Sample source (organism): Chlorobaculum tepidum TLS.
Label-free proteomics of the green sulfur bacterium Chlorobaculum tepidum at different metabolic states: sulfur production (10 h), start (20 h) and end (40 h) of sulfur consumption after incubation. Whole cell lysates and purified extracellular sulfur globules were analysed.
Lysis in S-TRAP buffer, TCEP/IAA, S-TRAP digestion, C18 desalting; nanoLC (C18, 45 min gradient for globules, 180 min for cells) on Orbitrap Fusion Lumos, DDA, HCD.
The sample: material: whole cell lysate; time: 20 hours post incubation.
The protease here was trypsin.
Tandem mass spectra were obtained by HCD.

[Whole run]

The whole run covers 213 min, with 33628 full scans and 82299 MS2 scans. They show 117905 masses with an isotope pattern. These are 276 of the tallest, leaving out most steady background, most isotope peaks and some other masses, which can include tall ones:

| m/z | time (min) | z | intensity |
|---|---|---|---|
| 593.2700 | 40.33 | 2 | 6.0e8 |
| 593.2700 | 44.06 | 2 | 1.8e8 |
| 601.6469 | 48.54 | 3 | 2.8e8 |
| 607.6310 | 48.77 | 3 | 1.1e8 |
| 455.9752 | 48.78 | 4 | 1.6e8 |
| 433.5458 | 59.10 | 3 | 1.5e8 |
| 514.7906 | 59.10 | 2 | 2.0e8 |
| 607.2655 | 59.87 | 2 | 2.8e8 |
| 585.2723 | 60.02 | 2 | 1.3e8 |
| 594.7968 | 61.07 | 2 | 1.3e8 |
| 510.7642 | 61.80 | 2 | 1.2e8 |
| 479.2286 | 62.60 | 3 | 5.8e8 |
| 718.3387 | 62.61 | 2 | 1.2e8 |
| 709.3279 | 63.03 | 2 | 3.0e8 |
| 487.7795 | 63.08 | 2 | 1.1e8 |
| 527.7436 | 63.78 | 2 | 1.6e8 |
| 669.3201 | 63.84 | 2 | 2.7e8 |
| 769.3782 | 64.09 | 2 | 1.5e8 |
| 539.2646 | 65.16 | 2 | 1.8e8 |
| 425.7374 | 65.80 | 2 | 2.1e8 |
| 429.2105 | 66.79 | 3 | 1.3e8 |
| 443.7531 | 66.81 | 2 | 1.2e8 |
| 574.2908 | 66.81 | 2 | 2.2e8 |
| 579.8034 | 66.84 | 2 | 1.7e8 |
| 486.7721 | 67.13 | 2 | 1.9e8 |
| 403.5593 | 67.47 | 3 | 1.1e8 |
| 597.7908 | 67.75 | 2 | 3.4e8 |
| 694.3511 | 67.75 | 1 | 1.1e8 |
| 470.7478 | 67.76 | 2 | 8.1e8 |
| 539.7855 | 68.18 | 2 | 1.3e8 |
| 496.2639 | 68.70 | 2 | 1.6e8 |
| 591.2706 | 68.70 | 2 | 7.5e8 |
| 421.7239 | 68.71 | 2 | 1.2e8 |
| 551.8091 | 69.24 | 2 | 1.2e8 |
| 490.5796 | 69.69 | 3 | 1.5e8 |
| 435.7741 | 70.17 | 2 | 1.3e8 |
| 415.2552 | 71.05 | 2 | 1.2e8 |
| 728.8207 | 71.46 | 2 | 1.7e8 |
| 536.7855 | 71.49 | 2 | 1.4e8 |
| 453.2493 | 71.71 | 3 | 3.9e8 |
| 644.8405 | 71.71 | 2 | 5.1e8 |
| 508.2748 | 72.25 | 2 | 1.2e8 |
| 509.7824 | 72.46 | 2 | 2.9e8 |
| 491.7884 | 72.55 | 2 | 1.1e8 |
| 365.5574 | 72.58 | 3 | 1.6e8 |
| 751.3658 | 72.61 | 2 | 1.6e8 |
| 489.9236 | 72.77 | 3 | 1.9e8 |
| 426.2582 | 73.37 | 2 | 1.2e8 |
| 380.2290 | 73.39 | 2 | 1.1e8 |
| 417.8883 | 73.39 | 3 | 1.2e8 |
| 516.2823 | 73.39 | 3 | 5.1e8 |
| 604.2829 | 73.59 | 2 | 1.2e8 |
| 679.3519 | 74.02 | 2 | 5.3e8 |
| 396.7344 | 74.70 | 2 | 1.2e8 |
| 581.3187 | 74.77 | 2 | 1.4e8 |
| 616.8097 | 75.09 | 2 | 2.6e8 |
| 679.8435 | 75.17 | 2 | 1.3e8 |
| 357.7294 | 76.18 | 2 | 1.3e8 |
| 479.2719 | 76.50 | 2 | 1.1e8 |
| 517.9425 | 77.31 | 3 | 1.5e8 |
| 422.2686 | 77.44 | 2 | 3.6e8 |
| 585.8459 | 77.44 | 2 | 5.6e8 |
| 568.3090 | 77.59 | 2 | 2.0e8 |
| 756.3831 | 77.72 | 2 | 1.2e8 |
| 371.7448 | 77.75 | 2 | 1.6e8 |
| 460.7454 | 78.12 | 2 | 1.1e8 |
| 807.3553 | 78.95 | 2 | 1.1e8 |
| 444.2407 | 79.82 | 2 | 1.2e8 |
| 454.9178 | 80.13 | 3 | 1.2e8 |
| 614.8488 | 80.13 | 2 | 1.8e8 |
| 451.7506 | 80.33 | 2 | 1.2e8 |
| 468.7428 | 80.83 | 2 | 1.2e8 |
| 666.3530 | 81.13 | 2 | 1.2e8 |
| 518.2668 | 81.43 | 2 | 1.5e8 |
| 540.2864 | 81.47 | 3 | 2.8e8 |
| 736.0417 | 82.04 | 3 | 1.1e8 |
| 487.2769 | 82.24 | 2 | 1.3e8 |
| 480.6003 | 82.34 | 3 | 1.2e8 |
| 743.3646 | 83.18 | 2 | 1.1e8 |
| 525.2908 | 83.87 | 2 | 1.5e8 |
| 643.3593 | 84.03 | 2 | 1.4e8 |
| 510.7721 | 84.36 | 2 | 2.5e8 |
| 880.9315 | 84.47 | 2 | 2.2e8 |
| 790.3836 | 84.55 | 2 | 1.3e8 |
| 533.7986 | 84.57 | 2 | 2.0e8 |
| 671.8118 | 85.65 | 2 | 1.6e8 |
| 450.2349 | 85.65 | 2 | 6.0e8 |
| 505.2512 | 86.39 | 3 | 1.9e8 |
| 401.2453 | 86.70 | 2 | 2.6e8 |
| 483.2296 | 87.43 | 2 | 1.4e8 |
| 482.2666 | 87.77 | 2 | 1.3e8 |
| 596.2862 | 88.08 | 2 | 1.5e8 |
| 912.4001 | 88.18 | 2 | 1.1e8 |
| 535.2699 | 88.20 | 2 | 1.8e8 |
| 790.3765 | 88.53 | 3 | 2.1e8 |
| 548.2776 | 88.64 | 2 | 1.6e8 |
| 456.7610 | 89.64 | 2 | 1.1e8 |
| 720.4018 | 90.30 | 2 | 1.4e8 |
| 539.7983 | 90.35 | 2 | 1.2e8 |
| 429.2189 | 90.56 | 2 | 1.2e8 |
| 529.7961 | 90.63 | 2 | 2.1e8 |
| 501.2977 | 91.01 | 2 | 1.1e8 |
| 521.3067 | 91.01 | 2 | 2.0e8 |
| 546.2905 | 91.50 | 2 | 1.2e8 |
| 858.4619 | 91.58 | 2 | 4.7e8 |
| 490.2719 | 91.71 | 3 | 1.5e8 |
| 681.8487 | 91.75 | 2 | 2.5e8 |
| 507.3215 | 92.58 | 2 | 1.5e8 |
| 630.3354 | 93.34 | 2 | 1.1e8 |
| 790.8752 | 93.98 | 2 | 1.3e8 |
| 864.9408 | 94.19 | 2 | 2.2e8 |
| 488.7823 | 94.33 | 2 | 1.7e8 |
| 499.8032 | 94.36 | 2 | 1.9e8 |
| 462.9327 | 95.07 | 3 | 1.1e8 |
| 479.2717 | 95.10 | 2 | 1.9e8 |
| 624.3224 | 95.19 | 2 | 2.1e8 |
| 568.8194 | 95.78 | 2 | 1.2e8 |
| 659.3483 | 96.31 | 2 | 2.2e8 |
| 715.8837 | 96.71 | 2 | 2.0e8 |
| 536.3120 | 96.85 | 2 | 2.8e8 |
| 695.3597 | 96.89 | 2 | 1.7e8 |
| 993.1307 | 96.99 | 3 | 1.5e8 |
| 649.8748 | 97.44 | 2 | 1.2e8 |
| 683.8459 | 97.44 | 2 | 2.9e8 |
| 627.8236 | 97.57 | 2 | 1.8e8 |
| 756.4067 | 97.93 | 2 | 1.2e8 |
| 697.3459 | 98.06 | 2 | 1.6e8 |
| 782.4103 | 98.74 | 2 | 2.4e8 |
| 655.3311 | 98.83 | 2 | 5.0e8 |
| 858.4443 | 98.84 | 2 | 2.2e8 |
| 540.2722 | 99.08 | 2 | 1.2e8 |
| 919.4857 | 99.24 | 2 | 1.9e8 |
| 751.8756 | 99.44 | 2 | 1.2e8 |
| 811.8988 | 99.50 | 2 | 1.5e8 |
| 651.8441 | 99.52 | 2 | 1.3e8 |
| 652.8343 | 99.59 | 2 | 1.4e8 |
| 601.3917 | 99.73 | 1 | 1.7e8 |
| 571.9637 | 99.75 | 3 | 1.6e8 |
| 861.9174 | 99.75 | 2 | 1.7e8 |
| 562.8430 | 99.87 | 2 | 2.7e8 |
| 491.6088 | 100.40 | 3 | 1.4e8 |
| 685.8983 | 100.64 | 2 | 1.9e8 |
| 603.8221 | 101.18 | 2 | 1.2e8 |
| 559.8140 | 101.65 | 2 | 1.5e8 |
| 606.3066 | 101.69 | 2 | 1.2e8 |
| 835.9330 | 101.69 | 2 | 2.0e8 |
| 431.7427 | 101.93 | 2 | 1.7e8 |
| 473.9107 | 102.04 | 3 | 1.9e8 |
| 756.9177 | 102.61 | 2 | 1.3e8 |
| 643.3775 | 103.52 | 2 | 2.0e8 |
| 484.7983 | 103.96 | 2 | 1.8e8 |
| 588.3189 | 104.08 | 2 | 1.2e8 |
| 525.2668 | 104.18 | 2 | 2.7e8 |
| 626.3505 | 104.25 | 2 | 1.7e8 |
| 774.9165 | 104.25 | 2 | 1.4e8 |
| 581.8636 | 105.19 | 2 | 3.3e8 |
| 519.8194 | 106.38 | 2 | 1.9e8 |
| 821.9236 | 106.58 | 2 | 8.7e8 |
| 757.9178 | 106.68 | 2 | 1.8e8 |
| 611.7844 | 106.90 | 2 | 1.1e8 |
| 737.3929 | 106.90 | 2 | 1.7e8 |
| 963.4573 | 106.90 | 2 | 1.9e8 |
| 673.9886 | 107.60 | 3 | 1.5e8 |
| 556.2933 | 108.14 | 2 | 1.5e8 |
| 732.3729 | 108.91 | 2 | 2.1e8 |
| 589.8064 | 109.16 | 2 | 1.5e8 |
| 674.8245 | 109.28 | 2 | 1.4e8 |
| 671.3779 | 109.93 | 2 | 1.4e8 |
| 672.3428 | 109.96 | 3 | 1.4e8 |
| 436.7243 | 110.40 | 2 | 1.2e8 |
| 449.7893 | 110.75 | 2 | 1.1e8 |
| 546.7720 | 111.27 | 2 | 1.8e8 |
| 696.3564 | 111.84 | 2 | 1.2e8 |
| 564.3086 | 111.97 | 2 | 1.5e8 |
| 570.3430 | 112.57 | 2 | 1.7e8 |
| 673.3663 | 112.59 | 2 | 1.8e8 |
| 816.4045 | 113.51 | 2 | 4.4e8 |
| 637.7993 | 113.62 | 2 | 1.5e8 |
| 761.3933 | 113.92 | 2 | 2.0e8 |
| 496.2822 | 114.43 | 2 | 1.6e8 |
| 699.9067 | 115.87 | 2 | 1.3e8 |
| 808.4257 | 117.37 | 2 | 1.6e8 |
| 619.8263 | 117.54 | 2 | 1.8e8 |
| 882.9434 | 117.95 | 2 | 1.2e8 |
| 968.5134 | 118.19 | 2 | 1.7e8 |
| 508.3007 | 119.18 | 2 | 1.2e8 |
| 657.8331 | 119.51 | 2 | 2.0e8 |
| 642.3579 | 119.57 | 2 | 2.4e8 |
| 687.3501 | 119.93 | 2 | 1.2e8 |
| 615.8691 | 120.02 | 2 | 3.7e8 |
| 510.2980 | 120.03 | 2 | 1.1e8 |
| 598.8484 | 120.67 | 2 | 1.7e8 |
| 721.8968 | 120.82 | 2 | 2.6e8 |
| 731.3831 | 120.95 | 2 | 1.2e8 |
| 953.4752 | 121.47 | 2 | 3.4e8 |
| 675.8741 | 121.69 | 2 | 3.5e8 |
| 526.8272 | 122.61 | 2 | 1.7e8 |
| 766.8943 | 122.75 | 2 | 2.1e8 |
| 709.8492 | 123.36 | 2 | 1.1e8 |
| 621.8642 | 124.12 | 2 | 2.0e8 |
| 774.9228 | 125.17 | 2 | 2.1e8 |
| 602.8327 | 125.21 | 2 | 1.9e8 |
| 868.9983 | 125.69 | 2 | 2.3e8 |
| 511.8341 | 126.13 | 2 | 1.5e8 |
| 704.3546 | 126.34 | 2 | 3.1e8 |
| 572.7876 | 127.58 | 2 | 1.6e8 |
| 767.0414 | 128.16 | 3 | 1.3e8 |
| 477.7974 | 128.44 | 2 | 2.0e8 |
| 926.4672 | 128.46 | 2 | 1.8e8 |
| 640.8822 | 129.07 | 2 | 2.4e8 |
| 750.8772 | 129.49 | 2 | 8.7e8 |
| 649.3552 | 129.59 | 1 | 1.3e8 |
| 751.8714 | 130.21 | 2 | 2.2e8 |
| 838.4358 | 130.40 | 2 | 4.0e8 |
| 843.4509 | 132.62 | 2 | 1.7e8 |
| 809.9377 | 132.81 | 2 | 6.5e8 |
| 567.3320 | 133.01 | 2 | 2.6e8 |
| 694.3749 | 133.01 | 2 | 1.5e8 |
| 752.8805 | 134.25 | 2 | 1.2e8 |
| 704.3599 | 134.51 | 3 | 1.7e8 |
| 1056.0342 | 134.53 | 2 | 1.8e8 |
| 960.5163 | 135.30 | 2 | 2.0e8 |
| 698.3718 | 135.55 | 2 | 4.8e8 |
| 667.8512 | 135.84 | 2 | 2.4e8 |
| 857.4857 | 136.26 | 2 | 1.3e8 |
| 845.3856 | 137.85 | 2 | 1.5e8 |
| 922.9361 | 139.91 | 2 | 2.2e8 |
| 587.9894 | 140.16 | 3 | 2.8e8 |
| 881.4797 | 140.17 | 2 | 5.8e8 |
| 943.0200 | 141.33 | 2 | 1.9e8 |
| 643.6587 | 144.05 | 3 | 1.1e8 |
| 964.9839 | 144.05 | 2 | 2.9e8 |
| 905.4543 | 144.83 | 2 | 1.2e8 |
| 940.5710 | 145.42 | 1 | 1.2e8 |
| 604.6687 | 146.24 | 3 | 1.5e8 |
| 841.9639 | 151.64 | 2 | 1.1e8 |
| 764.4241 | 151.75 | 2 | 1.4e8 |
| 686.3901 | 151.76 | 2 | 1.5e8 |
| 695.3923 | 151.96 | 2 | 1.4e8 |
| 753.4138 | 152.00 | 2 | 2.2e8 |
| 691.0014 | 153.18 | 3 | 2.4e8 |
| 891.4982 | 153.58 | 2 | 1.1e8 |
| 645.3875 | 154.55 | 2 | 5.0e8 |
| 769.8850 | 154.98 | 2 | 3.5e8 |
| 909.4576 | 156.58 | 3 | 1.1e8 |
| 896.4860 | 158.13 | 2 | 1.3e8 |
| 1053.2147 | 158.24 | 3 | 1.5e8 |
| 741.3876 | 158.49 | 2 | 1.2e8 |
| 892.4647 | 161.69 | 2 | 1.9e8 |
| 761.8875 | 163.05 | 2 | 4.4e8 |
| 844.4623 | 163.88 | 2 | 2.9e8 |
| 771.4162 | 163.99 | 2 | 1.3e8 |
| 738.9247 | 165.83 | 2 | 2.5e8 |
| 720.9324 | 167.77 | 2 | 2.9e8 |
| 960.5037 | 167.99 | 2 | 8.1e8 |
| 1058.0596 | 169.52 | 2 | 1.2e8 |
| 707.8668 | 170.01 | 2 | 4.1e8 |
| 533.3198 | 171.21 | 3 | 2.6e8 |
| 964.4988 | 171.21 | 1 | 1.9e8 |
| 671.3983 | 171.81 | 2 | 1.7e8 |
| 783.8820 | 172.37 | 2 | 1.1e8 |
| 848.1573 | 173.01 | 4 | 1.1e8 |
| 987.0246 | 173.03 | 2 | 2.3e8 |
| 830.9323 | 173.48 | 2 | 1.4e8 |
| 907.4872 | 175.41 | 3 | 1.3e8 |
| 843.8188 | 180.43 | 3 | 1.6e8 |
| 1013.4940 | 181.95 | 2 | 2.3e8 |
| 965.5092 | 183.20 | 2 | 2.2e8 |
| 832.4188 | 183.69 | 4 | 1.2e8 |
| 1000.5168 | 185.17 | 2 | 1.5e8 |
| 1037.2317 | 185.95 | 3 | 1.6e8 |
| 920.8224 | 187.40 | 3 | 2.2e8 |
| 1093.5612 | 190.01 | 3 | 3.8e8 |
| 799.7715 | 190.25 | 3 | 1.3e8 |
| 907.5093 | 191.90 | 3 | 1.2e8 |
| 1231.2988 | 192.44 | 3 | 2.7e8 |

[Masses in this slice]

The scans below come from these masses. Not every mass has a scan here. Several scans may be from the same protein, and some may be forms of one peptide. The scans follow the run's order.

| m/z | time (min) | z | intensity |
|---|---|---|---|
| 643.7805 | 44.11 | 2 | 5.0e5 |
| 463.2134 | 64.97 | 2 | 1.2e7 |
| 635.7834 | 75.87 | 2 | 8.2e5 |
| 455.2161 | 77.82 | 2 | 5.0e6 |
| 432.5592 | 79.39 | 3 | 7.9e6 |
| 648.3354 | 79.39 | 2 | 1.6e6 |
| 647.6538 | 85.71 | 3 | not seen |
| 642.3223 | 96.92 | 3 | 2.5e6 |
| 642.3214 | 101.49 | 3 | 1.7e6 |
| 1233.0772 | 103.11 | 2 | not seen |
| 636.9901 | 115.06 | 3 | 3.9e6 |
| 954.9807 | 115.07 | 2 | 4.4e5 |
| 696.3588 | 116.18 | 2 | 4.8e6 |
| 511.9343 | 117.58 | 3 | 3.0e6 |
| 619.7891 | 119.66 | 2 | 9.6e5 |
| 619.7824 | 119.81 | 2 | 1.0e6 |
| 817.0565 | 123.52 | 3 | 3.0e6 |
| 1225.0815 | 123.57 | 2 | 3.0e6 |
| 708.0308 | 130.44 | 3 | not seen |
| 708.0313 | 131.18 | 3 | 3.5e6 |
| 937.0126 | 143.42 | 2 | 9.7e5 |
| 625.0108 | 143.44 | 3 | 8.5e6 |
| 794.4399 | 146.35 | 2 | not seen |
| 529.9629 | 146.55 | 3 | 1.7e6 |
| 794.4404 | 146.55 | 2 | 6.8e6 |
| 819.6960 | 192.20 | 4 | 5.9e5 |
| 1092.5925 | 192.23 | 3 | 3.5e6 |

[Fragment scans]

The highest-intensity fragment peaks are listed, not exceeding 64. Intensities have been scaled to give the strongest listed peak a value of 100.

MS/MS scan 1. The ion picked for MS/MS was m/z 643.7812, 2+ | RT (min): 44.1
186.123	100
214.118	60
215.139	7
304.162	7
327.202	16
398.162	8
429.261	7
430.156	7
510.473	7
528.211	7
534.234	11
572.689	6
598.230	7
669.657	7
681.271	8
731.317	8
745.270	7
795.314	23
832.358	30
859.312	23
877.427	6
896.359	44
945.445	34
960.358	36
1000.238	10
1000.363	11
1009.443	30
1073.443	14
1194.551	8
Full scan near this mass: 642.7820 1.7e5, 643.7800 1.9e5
Fragment annotation:
y2: 304.16
y4: 598.23
y5: 745.27
y6: 859.31
y6^2: 430.16
y7: 960.36
y8: 1073.44
b2: 214.12
b3: 327.20
y5-CH4SO: 681.27
y6-CH4SO: 795.31
y6-CH4SO^2: 398.16
y7-CH4SO: 896.36
y8-CH4SO: 1009.44
a2: 186.12
int(IT): 215.14
What it could be:
1. NVITNM(+15.99)MM(+31.99)ER	0.50
2. NVITNM(+15.99)M(+31.99)MER	0.40

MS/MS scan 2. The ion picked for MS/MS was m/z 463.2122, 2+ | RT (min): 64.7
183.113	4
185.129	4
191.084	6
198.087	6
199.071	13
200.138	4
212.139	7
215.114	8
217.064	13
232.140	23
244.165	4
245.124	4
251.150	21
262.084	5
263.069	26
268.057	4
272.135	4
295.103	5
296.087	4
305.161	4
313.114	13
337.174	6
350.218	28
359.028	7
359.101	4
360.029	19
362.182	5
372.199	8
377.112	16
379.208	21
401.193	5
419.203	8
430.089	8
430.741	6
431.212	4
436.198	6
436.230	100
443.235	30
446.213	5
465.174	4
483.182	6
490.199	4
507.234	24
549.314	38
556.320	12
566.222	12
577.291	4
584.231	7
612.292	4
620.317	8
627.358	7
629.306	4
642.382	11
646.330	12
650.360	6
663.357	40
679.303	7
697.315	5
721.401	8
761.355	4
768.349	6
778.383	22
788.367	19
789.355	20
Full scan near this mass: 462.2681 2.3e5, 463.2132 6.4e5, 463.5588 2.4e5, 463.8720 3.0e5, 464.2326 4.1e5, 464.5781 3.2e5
Fragment annotation:
y2: 232.14
y3: 379.21
y4: 436.23
y5: 549.31
y6: 663.36
y7: 778.38
b2: 263.07
b3: 377.11
b4: 490.20
y2-NH3: 215.11
y3-NH3: 362.18
y4-NH3: 419.20
y6-NH3: 646.33
y7-NH3: 761.36
b2-CH4SO: 199.07
b3-CH4SO: 313.11
b3-H2O: 359.10
prec-CH4SO^2: 431.21
What it could be:
1. M(+15.99)DNLGFGR	0.99
Apparently also in the isolation window: ESHETLAIAM(+15.99)NR/3 at m/z 463.23, with y3 436.20, b4 483.18, y4 507.23, b5 584.23, y5 620.32, b6 697.32, b7 768.35

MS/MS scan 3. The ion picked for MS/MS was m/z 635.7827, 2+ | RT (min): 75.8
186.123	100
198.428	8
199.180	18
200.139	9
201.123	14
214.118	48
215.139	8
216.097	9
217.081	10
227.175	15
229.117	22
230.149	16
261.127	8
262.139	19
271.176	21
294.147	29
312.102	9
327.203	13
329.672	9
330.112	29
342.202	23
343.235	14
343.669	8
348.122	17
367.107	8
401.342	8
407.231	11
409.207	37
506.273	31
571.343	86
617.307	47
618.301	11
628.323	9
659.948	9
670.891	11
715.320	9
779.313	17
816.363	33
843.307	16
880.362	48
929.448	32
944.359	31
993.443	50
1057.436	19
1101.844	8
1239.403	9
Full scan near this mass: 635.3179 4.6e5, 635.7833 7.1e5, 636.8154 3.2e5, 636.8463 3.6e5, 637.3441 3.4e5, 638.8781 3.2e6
Fragment annotation:
y6: 843.31
y7: 944.36
y8: 1057.44
b2: 214.12
b3: 327.20
y6-CH4SO: 779.31
y7-CH4SO: 880.36
y8-CH4SO: 993.44
a2: 186.12
What it could be:
1. NVITNM(+15.99)M(+15.99)MER	0.35
2. NVITNM(+15.99)MM(+15.99)ER	0.30
3. NVITNMM(+15.99)M(+15.99)ER	0.20

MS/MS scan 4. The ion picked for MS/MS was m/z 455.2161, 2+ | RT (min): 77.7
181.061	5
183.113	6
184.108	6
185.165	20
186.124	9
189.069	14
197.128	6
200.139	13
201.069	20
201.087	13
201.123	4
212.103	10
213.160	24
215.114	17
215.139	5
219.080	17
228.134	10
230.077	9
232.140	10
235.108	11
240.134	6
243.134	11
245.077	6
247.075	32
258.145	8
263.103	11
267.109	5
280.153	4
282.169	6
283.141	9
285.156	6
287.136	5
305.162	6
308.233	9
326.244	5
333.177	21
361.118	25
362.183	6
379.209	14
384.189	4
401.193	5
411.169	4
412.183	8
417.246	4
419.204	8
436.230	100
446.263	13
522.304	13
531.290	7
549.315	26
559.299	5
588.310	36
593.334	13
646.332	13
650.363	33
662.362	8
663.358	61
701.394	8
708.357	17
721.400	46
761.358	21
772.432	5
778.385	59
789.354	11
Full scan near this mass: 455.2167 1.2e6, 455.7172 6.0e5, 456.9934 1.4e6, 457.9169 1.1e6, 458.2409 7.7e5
Against scan 2, the neutral mass is about 15.99 Da lighter. The peaks in common include that scan's y2, y3, y4, y5, y6 and y7. Moved by the same mass: scan 2's b2 to 247.08, b3 to 361.12.
Fragment annotation:
y2: 232.14
y3: 379.21
y4: 436.23
y5: 549.32
y6: 663.36
y7: 778.39
b2: 247.08
b3: 361.12
y2-NH3: 215.11
y3-NH3: 362.18
y4-NH3: 419.20
y6-NH3: 646.33
y7-NH3: 761.36
a2: 219.08
int(NL-CO): 200.14
int(NL): 228.13
int(DN): 230.08
int(NLG): 285.16
What it could be:
1. MDNLGFGR	0.99
Apparently also in the isolation window: KHEPVAIGNLER/3 at m/z 454.92, with y3 417.25, y4 531.29, y5 588.31, b6 662.36, y6 701.39, y7 772.43

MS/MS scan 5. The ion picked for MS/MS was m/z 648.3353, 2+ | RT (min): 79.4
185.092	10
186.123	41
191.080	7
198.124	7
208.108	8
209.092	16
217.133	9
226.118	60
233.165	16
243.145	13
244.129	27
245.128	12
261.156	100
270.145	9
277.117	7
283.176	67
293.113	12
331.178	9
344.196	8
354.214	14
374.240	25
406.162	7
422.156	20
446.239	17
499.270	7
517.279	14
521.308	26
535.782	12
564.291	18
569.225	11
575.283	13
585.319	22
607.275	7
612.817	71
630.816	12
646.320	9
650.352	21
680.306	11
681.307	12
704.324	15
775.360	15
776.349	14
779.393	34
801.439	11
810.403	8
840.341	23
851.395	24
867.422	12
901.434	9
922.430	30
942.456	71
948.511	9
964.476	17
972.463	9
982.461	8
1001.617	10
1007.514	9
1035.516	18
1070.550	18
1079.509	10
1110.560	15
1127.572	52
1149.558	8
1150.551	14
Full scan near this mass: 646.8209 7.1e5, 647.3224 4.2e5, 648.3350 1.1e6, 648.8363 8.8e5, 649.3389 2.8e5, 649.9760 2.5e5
Fragment annotation:
y2: 261.16
y3: 374.24
y4: 521.31
y5: 650.35
y6: 779.39
y7: 942.46
y8: 1070.55
y8^2: 535.78
y9: 1127.57
y9^2: 564.29
y10^2: 612.82
b3: 226.12
b4: 354.21
b5: 517.28
b6: 646.32
b7: 775.36
b8: 922.43
b9: 1035.52
b10: 1149.56
b10^2: 575.28
y2-H2O: 243.15
y2-NH3: 244.13
b3-H2O: 208.11
b5-H2O: 499.27
a3: 198.12
a9: 1007.51
int(GK): 186.12
int(EF): 277.12
int(PGK): 283.18
int(YE): 293.11
int(EEF): 406.16
int(YEE): 422.16
int(PGKY): 446.24
int(YEEF): 569.23
int(PGKYEE): 704.32
What it could be:
1. APGKYEEFLNK	0.99

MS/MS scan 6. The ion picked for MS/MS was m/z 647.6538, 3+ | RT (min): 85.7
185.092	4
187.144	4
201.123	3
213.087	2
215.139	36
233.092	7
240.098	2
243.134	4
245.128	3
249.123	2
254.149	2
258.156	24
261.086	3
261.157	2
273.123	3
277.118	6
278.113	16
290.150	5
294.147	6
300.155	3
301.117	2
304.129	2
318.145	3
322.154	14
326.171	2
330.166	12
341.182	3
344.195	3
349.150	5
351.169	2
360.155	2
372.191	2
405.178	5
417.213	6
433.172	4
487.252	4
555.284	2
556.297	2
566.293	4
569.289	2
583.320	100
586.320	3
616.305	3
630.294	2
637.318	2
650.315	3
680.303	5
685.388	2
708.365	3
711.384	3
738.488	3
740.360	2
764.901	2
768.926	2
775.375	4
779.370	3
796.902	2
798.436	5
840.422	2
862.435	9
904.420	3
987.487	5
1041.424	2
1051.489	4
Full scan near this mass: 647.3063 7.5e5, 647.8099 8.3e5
Fragment annotation:
y2: 294.15
y5: 637.32
y7: 862.44
y9^2: 569.29
y12^2: 740.36
y13^2: 796.90
y14^3: 555.28
b2: 278.11
b3: 349.15
y2-NH3: 277.12
y3-H2O: 405.18
y7-CH4SO: 798.44
y8-NH3^2: 487.25
y12-CH4SO^2: 708.37
y13-CH4SO^2: 764.90
b2-NH3: 261.09
What it could be:
1. YNAIDLNM(+15.99)KPQTIEM(+15.99)K	0.90

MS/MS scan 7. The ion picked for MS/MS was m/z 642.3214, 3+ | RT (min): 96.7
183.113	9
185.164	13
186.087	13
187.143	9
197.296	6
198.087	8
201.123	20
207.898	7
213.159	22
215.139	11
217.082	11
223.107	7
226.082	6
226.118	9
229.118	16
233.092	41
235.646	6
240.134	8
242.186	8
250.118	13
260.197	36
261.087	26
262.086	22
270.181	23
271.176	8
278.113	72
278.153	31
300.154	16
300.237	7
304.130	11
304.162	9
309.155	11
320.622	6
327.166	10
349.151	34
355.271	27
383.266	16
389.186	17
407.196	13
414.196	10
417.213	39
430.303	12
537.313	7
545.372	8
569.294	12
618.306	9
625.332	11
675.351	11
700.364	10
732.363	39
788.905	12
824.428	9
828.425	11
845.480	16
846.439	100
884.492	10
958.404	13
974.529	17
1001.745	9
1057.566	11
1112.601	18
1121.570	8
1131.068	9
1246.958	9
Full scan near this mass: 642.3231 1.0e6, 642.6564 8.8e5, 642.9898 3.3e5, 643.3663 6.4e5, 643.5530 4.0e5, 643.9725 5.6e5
Against scan 6, this peptide measures about 16.00 Da lighter. Recurring here: that scan's b2 and b3. Moved by the same mass, divided by the ion's charge: that scan's y2 to 278.15, y7 to 846.44, y12^2 to 732.36, y13^2 to 788.91.
Fragment annotation:
y2: 278.15
y3: 407.20
y7: 846.44
y8: 974.53
y9: 1121.57
y10^2: 618.31
y12^2: 732.36
y13^2: 788.91
y14^2: 824.43
b2: 278.11
b3: 349.15
y3-H2O: 389.19
y7-H2O: 828.43
y9-CH4SO: 1057.57
y12-CH4SO^2: 700.36
b2-NH3: 261.09
a2: 250.12
int(AID): 300.15
int(PQT-H2O): 309.16
int(PQT): 327.17
int(NAID): 414.20
int(PQTIE): 569.29
What it could be:
1. YNAIDLNM(+15.99)KPQTIEMK	0.99

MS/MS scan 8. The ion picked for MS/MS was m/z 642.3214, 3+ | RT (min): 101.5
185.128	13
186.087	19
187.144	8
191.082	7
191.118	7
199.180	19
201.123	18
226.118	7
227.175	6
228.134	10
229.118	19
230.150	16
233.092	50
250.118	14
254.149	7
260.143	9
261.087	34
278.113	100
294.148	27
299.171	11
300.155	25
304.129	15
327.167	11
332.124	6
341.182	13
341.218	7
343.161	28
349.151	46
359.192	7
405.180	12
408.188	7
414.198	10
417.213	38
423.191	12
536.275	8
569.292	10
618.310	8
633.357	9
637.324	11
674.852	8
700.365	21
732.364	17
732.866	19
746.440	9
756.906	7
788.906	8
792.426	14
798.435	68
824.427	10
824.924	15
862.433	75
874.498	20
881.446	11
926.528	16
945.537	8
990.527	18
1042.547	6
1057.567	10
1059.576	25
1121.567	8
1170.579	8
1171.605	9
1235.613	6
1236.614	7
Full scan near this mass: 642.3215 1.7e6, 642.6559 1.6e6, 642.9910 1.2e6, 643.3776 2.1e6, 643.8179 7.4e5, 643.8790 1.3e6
The same precursor as scan 7, but 5 min later. A modification may sit on another residue here, which would move the fragments between the two sites. Shared peaks include that scan's b2, b3, y9, y10^2, y12^2, y13^2 and y14^2.
Fragment annotation:
y2: 294.15
y3: 423.19
y4: 536.28
y5: 637.32
y7: 862.43
y8: 990.53
y9: 1121.57
y10: 1235.61
y10^2: 618.31
y11^2: 674.85
y12^2: 732.36
y13^2: 788.91
y14^2: 824.43
y15^2: 881.45
b2: 278.11
b3: 349.15
y2-CH4SO: 230.15
y3-CH4SO: 359.19
y3-H2O: 405.18
y7-CH4SO: 798.44
y8-CH4SO: 926.53
y9-CH4SO: 1057.57
y12-CH4SO^2: 700.37
y13-CH4SO^2: 756.91
y14-CH4SO^2: 792.43
b2-NH3: 261.09
b3-NH3: 332.12
a2: 250.12
int(NAI): 299.17
int(AID): 300.16
int(PQT): 327.17
int(DLN): 343.16
int(NAID): 414.20
int(PQTIE): 569.29
y12^2 iso1: 732.87
y14^2 iso1: 824.92
y10 iso1: 1236.61
What it could be:
1. YNAIDLNMKPQTIEM(+15.99)K	0.99

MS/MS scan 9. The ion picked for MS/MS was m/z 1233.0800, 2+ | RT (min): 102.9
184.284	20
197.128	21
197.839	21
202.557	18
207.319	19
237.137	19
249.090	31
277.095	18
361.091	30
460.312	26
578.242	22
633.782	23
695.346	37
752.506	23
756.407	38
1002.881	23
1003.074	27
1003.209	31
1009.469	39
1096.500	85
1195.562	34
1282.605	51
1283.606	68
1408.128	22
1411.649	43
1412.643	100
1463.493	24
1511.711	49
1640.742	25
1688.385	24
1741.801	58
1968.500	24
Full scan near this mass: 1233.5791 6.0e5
Fragment annotation:
y6: 695.35
y9: 1009.47
y10: 1096.50
y11: 1195.56
y12: 1282.61
y13: 1411.65
b2-H2O: 197.13
y12 iso1: 1283.61
What it could be:
1. ITVYTM(+15.99)TEVESVSGQEGNYSVR	0.90

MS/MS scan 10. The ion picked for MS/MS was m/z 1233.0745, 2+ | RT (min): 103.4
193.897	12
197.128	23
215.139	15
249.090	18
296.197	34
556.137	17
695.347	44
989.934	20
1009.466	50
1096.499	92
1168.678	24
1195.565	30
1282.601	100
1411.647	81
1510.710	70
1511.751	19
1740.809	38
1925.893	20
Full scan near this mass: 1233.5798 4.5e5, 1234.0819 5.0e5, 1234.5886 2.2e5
The same precursor as scan 9. Recurring here: scan 9's y6, y9, y10, y11, y12 and y13.
Fragment annotation:
y6: 695.35
y9: 1009.47
y10: 1096.50
y11: 1195.57
y12: 1282.60
y13: 1411.65
y14: 1510.71
y16: 1740.81
b2: 215.14
b2-H2O: 197.13
b3-H2O: 296.20
int(TM(+15.99)): 249.09
What it could be:
1. ITVYTM(+15.99)TEVESVSGQEGNYSVR	0.90

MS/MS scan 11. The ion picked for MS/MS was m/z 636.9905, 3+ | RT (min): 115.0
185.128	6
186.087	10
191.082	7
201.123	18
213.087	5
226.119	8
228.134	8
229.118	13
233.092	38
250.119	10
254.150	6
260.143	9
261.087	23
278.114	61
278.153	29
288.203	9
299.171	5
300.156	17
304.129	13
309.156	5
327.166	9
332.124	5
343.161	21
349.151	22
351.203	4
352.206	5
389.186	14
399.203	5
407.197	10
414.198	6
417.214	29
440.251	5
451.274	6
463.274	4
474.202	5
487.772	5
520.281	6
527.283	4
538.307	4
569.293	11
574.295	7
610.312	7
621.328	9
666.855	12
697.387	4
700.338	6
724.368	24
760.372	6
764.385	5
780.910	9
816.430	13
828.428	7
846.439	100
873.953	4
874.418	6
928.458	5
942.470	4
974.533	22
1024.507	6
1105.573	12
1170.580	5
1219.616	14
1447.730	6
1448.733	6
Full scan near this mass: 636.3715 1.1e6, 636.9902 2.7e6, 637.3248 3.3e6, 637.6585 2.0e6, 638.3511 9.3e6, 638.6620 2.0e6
Relative to scan 7, the neutral mass is about 15.99 Da lighter. Shared peaks include that scan's b2, b3, y2, y3, y7 and y8. Moved by the same mass, divided by the ion's charge: scan 7's y9 to 1105.57, y10^2 to 610.31, y12^2 to 724.37, y13^2 to 780.91, y14^2 to 816.43.
Fragment annotation:
y2: 278.15
y3: 407.20
y4: 520.28
y5: 621.33
y7: 846.44
y8: 974.53
y8^2: 487.77
y9: 1105.57
y10: 1219.62
y10^2: 610.31
y11^2: 666.86
y12: 1447.73
y12^2: 724.37
y13^2: 780.91
y14^2: 816.43
b2: 278.11
b3: 349.15
y2-H2O: 260.14
y3-H2O: 389.19
y7-H2O: 828.43
b2-NH3: 261.09
b3-NH3: 332.12
a2: 250.12
int(AI): 185.13
int(NA): 186.09
int(ID-CO): 201.12
int(PQ): 226.12
int(LN): 228.13
int(ID): 229.12
int(NAI): 299.17
int(AID): 300.16
int(PQT-H2O): 309.16
int(PQT): 327.17
int(DLN): 343.16
int(NAID): 414.20
int(PQTI): 440.25
int(DLNM): 474.20
int(PQTIE): 569.29
int(PQTIEM): 700.34
y12 iso1: 1448.73
What it could be:
1. YNAIDLNMKPQTIEMK	0.99

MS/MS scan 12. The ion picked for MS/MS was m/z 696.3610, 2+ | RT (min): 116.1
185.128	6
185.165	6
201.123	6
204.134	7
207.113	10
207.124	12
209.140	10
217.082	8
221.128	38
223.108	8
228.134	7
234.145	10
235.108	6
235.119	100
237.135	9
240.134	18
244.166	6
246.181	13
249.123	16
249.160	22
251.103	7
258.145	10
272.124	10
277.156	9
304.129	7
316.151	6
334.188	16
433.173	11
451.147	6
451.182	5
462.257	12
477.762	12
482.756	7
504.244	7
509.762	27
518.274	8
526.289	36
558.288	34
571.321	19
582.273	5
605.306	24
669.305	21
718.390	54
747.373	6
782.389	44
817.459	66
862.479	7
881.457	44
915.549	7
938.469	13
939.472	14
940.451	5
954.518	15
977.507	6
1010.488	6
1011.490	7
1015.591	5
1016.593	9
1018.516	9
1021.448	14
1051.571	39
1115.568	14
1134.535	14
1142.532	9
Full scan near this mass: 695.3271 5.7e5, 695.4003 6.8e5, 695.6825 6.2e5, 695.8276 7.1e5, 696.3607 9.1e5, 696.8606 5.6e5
Fragment annotation:
y4: 582.27
y5: 669.31
y6: 782.39
y7: 881.46
y8: 1018.52
y8^2: 509.76
y9: 1115.57
y9^2: 558.29
b2: 277.16
y4-CH4SO: 518.27
y5-CH4SO: 605.31
y6-CH4SO: 718.39
y7-CH4SO: 817.46
y8-CH4SO: 954.52
y8-CH4SO^2: 477.76
y9-CH4SO: 1051.57
y9-CH4SO^2: 526.29
a2: 249.16
int(PHV): 334.19
What it could be:
1. YLPHVLSYPM(+15.99)R	0.98

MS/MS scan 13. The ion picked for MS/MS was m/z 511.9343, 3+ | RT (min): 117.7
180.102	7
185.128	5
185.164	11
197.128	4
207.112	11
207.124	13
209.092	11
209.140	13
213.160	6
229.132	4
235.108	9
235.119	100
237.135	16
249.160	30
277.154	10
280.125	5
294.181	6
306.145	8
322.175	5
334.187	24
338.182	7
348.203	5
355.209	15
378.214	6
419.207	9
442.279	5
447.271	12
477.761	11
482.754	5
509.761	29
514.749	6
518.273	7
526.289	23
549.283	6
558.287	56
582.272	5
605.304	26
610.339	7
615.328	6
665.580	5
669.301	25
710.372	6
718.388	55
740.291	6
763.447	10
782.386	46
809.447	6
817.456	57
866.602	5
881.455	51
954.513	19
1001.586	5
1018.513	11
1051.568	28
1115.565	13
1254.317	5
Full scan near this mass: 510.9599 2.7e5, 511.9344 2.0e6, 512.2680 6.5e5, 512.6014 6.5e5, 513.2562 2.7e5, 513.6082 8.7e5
Relative to scan 12, this peptide measures about 142.07 Da heavier. Recurring here: that scan's y4, y5, y6, y7, y8, y8^2 and y9.
Fragment annotation:
y3: 419.21
y4: 582.27
y5: 669.30
y6: 782.39
y7: 881.46
y8: 1018.51
y8^2: 509.76
y9: 1115.57
b3: 306.15
y3-CH4SO: 355.21
y4-CH4SO: 518.27
y5-CH4SO: 605.30
y6-CH4SO: 718.39
y7-CH4SO: 817.46
y8-CH4SO: 954.51
y8-CH4SO^2: 477.76
y9-CH4SO: 1051.57
int(PHV): 334.19
int(LPH): 348.20
int(LPHV): 447.27
What it could be:
1. AAYLPHVLSYPM(+15.99)R	0.99

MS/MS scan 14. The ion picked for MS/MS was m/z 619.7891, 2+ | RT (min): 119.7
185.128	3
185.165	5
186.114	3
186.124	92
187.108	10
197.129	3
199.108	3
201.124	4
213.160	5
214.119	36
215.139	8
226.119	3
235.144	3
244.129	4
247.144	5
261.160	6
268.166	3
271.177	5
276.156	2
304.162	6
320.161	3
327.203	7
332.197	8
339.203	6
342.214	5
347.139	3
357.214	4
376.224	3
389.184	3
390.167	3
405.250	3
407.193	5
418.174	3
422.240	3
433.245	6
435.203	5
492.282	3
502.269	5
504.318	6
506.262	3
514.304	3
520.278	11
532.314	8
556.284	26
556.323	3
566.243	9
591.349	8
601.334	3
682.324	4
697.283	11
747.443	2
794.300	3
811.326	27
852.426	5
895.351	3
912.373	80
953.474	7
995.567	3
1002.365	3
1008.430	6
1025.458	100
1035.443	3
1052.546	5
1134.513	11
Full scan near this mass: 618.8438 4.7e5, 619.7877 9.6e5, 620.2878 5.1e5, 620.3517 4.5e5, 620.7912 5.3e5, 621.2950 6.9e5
Fragment annotation:
y2: 304.16
y3: 435.20
y4: 566.24
y5: 697.28
y6: 811.33
y7: 912.37
y8: 1025.46
b2: 214.12
b3: 327.20
y3-NH3: 418.17
y6-NH3: 794.30
y7-NH3: 895.35
y8-NH3: 1008.43
a2: 186.12
int(VI-CO): 185.17
int(IT-H2O): 197.13
int(VI): 213.16
int(IT): 215.14
int(TNM): 347.14
What it could be:
1. NVITNMMMER	0.99

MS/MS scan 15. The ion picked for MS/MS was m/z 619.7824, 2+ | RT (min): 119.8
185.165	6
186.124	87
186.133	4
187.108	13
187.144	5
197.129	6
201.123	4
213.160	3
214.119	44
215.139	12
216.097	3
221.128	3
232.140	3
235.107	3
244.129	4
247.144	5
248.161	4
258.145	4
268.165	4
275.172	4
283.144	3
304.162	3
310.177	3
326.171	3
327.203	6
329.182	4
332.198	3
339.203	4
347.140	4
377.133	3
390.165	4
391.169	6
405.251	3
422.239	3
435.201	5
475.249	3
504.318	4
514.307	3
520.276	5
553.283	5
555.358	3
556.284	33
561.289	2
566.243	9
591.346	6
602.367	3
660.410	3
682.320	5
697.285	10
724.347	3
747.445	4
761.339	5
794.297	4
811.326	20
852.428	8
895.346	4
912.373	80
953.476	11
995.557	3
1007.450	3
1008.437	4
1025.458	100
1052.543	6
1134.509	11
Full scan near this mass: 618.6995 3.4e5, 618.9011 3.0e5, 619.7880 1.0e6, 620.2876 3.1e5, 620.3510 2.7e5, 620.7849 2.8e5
The same precursor as scan 14 and at about the same time. Recurring here: that scan's b3, y2, y3, y4, y5, y6, y7 and y8.
Fragment annotation:
y2: 304.16
y3: 435.20
y4: 566.24
y5: 697.29
y6: 811.33
y7: 912.37
y8: 1025.46
b2: 214.12
b3: 327.20
y6-NH3: 794.30
y7-NH3: 895.35
y8-H2O: 1007.45
y8-NH3: 1008.44
b3-NH3: 310.18
a2: 186.12
int(VI-CO): 185.17
int(IT-CO): 187.14
int(IT-H2O): 197.13
int(VI): 213.16
int(IT): 215.14
int(TN): 216.10
int(ITN): 329.18
int(TNM): 347.14
int(NMM): 377.13
What it could be:
1. NVITNMMMER	0.90

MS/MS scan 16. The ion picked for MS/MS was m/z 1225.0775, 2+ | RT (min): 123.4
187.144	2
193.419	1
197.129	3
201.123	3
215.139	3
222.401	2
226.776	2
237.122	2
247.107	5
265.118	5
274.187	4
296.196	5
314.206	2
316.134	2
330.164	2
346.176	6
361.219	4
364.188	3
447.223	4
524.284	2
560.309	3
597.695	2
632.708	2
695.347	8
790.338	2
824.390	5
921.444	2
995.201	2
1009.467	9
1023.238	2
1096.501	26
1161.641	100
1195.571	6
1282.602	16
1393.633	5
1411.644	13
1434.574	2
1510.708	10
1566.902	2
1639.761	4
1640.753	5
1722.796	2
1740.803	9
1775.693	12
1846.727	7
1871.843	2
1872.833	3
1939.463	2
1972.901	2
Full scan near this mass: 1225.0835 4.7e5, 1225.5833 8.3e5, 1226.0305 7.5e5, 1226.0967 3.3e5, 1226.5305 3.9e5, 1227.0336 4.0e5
Compared with scan 10, the neutral mass is about 15.99 Da lighter. Shared peaks include scan 10's y6, y9, y10, y11, y12, y13, y14 and y16.
Fragment annotation:
y2: 274.19
y3: 361.22
y4: 524.28
y6: 695.35
y7: 824.39
y9: 1009.47
y10: 1096.50
y11: 1195.57
y12: 1282.60
y13: 1411.64
y14: 1510.71
y15: 1639.76
y16: 1740.80
y17: 1871.84
y18: 1972.90
b2: 215.14
b3: 314.21
y13-H2O: 1393.63
y16-H2O: 1722.80
b2-H2O: 197.13
b3-H2O: 296.20
b5-H2O: 560.31
b8-H2O: 921.44
a2: 187.14
int(TV): 201.12
int(YT-CO): 237.12
int(YT-H2O): 247.11
int(YT): 265.12
int(TEV): 330.16
int(TVY-H2O): 346.18
int(TVY): 364.19
y15 iso1: 1640.75
y17 iso1: 1872.83
What it could be:
1. ITVYTMTEVESVSGQEGNYSVR	0.99

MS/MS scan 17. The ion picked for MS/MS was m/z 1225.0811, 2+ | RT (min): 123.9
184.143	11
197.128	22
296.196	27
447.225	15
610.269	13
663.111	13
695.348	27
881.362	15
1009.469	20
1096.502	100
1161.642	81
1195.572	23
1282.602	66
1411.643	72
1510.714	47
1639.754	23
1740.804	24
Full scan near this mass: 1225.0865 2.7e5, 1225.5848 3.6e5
Same precursor as scan 16. Recurring here: that scan's y9, y10, y11, y12, y13, y14, y15 and y16.
Fragment annotation:
y6: 695.35
y9: 1009.47
y10: 1096.50
y11: 1195.57
y12: 1282.60
y13: 1411.64
y14: 1510.71
y15: 1639.75
y16: 1740.80
b2-H2O: 197.13
b3-H2O: 296.20
What it could be:
1. ITVYTMTEVESVSGQEGNYSVR	0.90

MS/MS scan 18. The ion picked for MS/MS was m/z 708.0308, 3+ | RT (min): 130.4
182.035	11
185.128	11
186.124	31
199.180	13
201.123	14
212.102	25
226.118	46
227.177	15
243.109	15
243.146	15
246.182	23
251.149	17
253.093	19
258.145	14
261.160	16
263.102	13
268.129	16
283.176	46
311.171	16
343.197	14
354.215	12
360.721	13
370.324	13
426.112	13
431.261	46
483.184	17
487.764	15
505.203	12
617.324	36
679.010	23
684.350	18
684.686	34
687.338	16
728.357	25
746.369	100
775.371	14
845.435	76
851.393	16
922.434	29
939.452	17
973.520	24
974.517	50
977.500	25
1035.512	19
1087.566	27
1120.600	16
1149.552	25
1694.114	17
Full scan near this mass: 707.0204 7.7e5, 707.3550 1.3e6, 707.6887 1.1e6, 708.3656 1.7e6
Against scan 5, the neutral mass is about 826.41 Da heavier. The peaks in common include that scan's b3, b4, b7, b8, b9 and b10. Moved by the same mass, divided by the ion's charge: scan 5's y2 to 1087.57 (y10 here), y9^2 to 977.50 (y17^2 here).
Fragment annotation:
y2: 246.18
y4: 431.26
y6: 617.32
y7: 746.37
y8: 845.44
y9: 973.52
y10: 1087.57
y17^2: 977.50
y18^3: 684.35
b3: 226.12
b4: 354.22
b7: 775.37
b8: 922.43
b9: 1035.51
b10: 1149.55
y3-NH3: 343.20
y7-H2O: 728.36
int(GK): 186.12
int(NK): 243.15
int(FL): 261.16
int(PGK): 283.18
y18^3 iso1: 684.69
What it could be:
1. APGKYEEFLNKVEADANVK	0.99

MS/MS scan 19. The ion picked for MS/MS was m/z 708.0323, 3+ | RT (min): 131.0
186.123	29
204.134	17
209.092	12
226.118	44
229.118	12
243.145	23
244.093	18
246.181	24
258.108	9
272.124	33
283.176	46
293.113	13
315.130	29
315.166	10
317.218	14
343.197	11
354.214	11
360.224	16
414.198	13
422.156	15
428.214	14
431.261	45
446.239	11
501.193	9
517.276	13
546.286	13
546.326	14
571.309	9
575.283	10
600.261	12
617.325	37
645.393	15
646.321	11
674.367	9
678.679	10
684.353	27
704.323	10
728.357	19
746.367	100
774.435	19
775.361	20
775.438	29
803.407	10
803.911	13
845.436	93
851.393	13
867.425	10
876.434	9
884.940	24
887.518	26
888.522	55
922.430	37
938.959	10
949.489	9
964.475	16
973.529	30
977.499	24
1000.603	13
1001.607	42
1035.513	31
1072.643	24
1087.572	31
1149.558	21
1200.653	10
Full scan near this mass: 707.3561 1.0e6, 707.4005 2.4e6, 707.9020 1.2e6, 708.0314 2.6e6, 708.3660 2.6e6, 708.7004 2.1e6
The same precursor as scan 18. Recurring here: that scan's y4, y6, y7, y8, y9, y10, y17^2 and y18^3.
Fragment annotation:
y2: 246.18
y3: 360.22
y4: 431.26
y5: 546.29
y6: 617.33
y7: 746.37
y8: 845.44
y9: 973.53
y10: 1087.57
y11: 1200.65
y12^2: 674.37
y14^2: 803.41
y15^2: 884.94
y17^2: 977.50
y18^3: 684.35
b3: 226.12
b4: 354.21
b5: 517.28
b6: 646.32
b7: 775.36
b8: 922.43
b9: 1035.51
b10: 1149.56
b10^2: 575.28
b17^2: 938.96
y3-NH3: 343.20
y7-H2O: 728.36
y15-NH3^2: 876.43
int(GK): 186.12
int(VE): 229.12
int(NK): 243.15
int(ADA): 258.11
int(PGK): 283.18
int(YE): 293.11
int(YEE): 422.16
int(PGKY): 446.24
int(PGKYEE): 704.32
y14^2 iso1: 803.91
What it could be:
1. APGKYEEFLNKVEADANVK	0.99

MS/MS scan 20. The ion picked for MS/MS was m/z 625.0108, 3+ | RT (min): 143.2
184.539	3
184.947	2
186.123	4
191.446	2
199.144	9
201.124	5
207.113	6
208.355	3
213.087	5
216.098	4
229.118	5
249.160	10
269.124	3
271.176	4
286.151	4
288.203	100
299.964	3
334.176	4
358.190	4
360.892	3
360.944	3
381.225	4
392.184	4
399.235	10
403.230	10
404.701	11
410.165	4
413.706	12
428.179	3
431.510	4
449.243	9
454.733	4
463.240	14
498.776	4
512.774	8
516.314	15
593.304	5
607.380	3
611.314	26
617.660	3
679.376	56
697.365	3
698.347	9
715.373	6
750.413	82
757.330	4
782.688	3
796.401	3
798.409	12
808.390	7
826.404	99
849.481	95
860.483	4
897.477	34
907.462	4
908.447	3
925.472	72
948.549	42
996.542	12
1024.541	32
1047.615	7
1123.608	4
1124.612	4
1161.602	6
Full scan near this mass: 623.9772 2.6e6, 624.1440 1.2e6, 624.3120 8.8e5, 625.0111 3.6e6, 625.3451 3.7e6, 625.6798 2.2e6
Fragment annotation:
y2: 288.20
y3: 403.23
y4: 516.31
y5: 679.38
y6: 750.41
y7: 849.48
y8: 948.55
y9: 1047.62
b2: 286.15
b3: 399.24
b5: 611.31
b6: 698.35
b7: 826.40
b7^2: 413.71
b8: 925.47
b8^2: 463.24
b9: 1024.54
b9^2: 512.77
b10: 1123.61
y2-NH3: 271.18
b2-NH3: 269.12
b3-H2O: 381.23
b5-H2O: 593.30
b7-H2O: 808.39
b7-H2O^2: 404.70
b8-H2O: 907.46
b8-NH3: 908.45
a7: 798.41
a8: 897.48
a9: 996.54
int(VV): 199.14
int(ID-CO): 201.12
int(PD): 213.09
int(SQ): 216.10
int(ID): 229.12
int(VAY): 334.18
int(YID): 392.18
int(PDSQ): 428.18
b10 iso1: 1124.61
What it could be:
1. ERIPDSQVVVAYIDLR	0.99

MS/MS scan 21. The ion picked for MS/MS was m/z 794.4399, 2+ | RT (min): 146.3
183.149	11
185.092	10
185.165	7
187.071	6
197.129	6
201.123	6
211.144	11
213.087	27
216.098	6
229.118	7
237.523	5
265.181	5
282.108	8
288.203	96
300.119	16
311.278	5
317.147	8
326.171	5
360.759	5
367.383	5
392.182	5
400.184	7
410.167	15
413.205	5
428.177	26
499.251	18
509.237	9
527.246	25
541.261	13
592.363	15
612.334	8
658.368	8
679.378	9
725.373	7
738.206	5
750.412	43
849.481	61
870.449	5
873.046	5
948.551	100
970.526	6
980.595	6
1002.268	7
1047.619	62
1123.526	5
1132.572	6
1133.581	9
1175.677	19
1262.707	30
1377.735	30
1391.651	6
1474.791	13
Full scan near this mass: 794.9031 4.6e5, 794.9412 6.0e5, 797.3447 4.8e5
Against scan 20, the neutral mass is about 285.15 Da lighter. The peaks in common include that scan's y2, y5, y6, y7, y8 and y9. Shifted by that mass: scan 20's b5 to 326.17 (b3 here), b6 to 413.21 (b4 here), b7 to 541.26 (b5 here).
Fragment annotation:
y2: 288.20
y5: 679.38
y6: 750.41
y7: 849.48
y8: 948.55
y9: 1047.62
y10: 1175.68
y11: 1262.71
y12: 1377.74
y13: 1474.79
b2: 211.14
b3: 326.17
b4: 413.21
b5: 541.26
a2: 183.15
int(PD-CO): 185.09
int(ID-CO): 201.12
int(PD): 213.09
int(SQ): 216.10
int(ID): 229.12
int(PDS-H2O): 282.11
int(PDS): 300.12
int(YID): 392.18
int(PDSQ): 428.18
int(PDSQV): 527.25
What it could be:
1. IPDSQVVVAYIDLR	0.99

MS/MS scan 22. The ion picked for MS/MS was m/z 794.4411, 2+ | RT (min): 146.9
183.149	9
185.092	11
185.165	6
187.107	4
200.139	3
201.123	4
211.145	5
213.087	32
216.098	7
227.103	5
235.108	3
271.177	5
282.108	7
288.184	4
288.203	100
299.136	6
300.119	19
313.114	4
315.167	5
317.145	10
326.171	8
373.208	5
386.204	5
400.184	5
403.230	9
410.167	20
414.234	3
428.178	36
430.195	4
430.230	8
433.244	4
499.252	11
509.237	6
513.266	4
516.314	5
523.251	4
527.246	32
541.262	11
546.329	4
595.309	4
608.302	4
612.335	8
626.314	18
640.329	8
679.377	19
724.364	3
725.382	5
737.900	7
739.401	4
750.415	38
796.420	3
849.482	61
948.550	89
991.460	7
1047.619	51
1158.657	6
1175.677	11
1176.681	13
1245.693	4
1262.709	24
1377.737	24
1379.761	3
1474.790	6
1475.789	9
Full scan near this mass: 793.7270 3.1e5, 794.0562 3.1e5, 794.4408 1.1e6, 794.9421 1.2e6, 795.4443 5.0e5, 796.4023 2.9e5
Same precursor as scan 21. Recurring here: that scan's y6, y7, y8, y9, y10, y11, y12 and y13.
Fragment annotation:
y2: 288.20
y3: 403.23
y4: 516.31
y5: 679.38
y6: 750.42
y7: 849.48
y8: 948.55
y9: 1047.62
y10: 1175.68
y11: 1262.71
y12: 1377.74
y13: 1474.79
y13^2: 737.90
b2: 211.15
b3: 326.17
b5: 541.26
b6: 640.33
b7: 739.40
y2-NH3: 271.18
y3-NH3: 386.20
y10-NH3: 1158.66
y11-NH3: 1245.69
b5-H2O: 523.25
a2: 183.15
a5: 513.27
a6: 612.34
int(PD-CO): 185.09
int(PD): 213.09
int(SQ): 216.10
int(AY): 235.11
int(PDS-H2O): 282.11
int(PDS): 300.12
int(SQV): 315.17
int(SQVV): 414.23
int(PDSQ): 428.18
int(DSQV): 430.20
int(VVAY): 433.24
int(PDSQV): 527.25
int(PDSQVV): 626.31
y10 iso1: 1176.68
y13 iso1: 1475.79
What it could be:
1. IPDSQVVVAYIDLR	0.99

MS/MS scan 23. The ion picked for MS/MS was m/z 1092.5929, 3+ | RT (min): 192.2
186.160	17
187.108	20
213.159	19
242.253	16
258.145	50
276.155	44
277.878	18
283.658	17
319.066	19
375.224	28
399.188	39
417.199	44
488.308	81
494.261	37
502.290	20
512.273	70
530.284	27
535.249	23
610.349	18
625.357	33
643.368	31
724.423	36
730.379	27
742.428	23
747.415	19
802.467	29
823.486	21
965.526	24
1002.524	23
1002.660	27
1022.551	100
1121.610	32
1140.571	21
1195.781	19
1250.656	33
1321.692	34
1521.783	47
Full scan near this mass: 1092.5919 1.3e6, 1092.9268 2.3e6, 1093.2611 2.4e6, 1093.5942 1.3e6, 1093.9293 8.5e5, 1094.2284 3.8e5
Fragment annotation:
y2: 276.16
y3: 375.22
y4: 488.31
y7: 802.47
y8: 965.53
y9: 1022.55
y10: 1121.61
y11: 1250.66
y12: 1321.69
y14: 1521.78
b2: 187.11
b4: 417.20
b5: 530.28
b6: 643.37
b7: 742.43
y2-H2O: 258.15
b4-H2O: 399.19
b5-H2O: 512.27
b6-H2O: 625.36
b7-H2O: 724.42
b8-H2O: 823.49
a5: 502.29
int(LV): 213.16
What it could be:
1. SVETILVVGGGISGITTAVEAAEVGYNTVLVEK	0.90

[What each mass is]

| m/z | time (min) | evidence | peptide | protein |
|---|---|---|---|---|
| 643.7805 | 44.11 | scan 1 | NVITNM(+15.99)MM(+31.99)ER (site uncertain) | hdrA-1 |
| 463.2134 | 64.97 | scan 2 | M(+15.99)DNLGFGR | hdrA-1 |
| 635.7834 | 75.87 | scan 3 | NVITNM(+15.99)M(+15.99)MER (site uncertain) | hdrA-1 |
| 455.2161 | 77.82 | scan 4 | MDNLGFGR | hdrA-1 |
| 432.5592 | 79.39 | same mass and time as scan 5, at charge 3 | APGKYEEFLNK | hdrA-1 |
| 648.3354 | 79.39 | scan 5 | APGKYEEFLNK | hdrA-1 |
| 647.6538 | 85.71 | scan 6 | YNAIDLNM(+15.99)KPQTIEM(+15.99)K | hdrA-1 |
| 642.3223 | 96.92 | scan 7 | YNAIDLNM(+15.99)KPQTIEMK | hdrA-1 |
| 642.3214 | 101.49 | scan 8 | YNAIDLNMKPQTIEM(+15.99)K | hdrA-1 |
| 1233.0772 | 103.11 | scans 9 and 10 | ITVYTM(+15.99)TEVESVSGQEGNYSVR | hdrA-1 |
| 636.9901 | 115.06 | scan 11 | YNAIDLNMKPQTIEMK | hdrA-1 |
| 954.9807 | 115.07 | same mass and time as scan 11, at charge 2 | YNAIDLNMKPQTIEMK | hdrA-1 |
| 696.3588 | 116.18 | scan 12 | YLPHVLSYPM(+15.99)R | hdrA-1 |
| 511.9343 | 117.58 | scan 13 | AAYLPHVLSYPM(+15.99)R | hdrA-1 |
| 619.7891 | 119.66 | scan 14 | NVITNMMMER | hdrA-1 |
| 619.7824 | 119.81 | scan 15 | NVITNMMMER | hdrA-1 |
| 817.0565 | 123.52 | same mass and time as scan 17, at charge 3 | ITVYTMTEVESVSGQEGNYSVR | hdrA-1 |
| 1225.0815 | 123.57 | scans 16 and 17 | ITVYTMTEVESVSGQEGNYSVR | hdrA-1 |
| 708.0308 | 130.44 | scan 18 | APGKYEEFLNKVEADANVK | hdrA-1 |
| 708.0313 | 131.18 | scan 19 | APGKYEEFLNKVEADANVK | hdrA-1 |
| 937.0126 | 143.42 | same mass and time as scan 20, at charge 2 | ERIPDSQVVVAYIDLR | hdrA-1 |
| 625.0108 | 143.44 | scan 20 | ERIPDSQVVVAYIDLR | hdrA-1 |
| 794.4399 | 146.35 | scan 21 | IPDSQVVVAYIDLR | hdrA-1 |
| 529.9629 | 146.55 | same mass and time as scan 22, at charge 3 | IPDSQVVVAYIDLR | hdrA-1 |
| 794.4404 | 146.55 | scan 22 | IPDSQVVVAYIDLR | hdrA-1 |
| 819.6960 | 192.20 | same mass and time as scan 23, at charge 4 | SVETILVVGGGISGITTAVEAAEVGYNTVLVEK | hdrA-1 |
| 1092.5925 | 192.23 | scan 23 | SVETILVVGGGISGITTAVEAAEVGYNTVLVEK | hdrA-1 |

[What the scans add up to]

- Scans 1, 2, 3, 4, 5, 6, 7, 8, 9, 10, 11, 12, 13, 14, 15, 16, 17, 18, 19, 20, 21, 22 and 23: 11 peptides of Heterodisulfide reductase, subunit A (hdrA-1, Q8KE26). These scans cover residues 2-34, 72-93, 132-144, 166-181, 199-206, 209-218 and 276-310 of its 413 residues.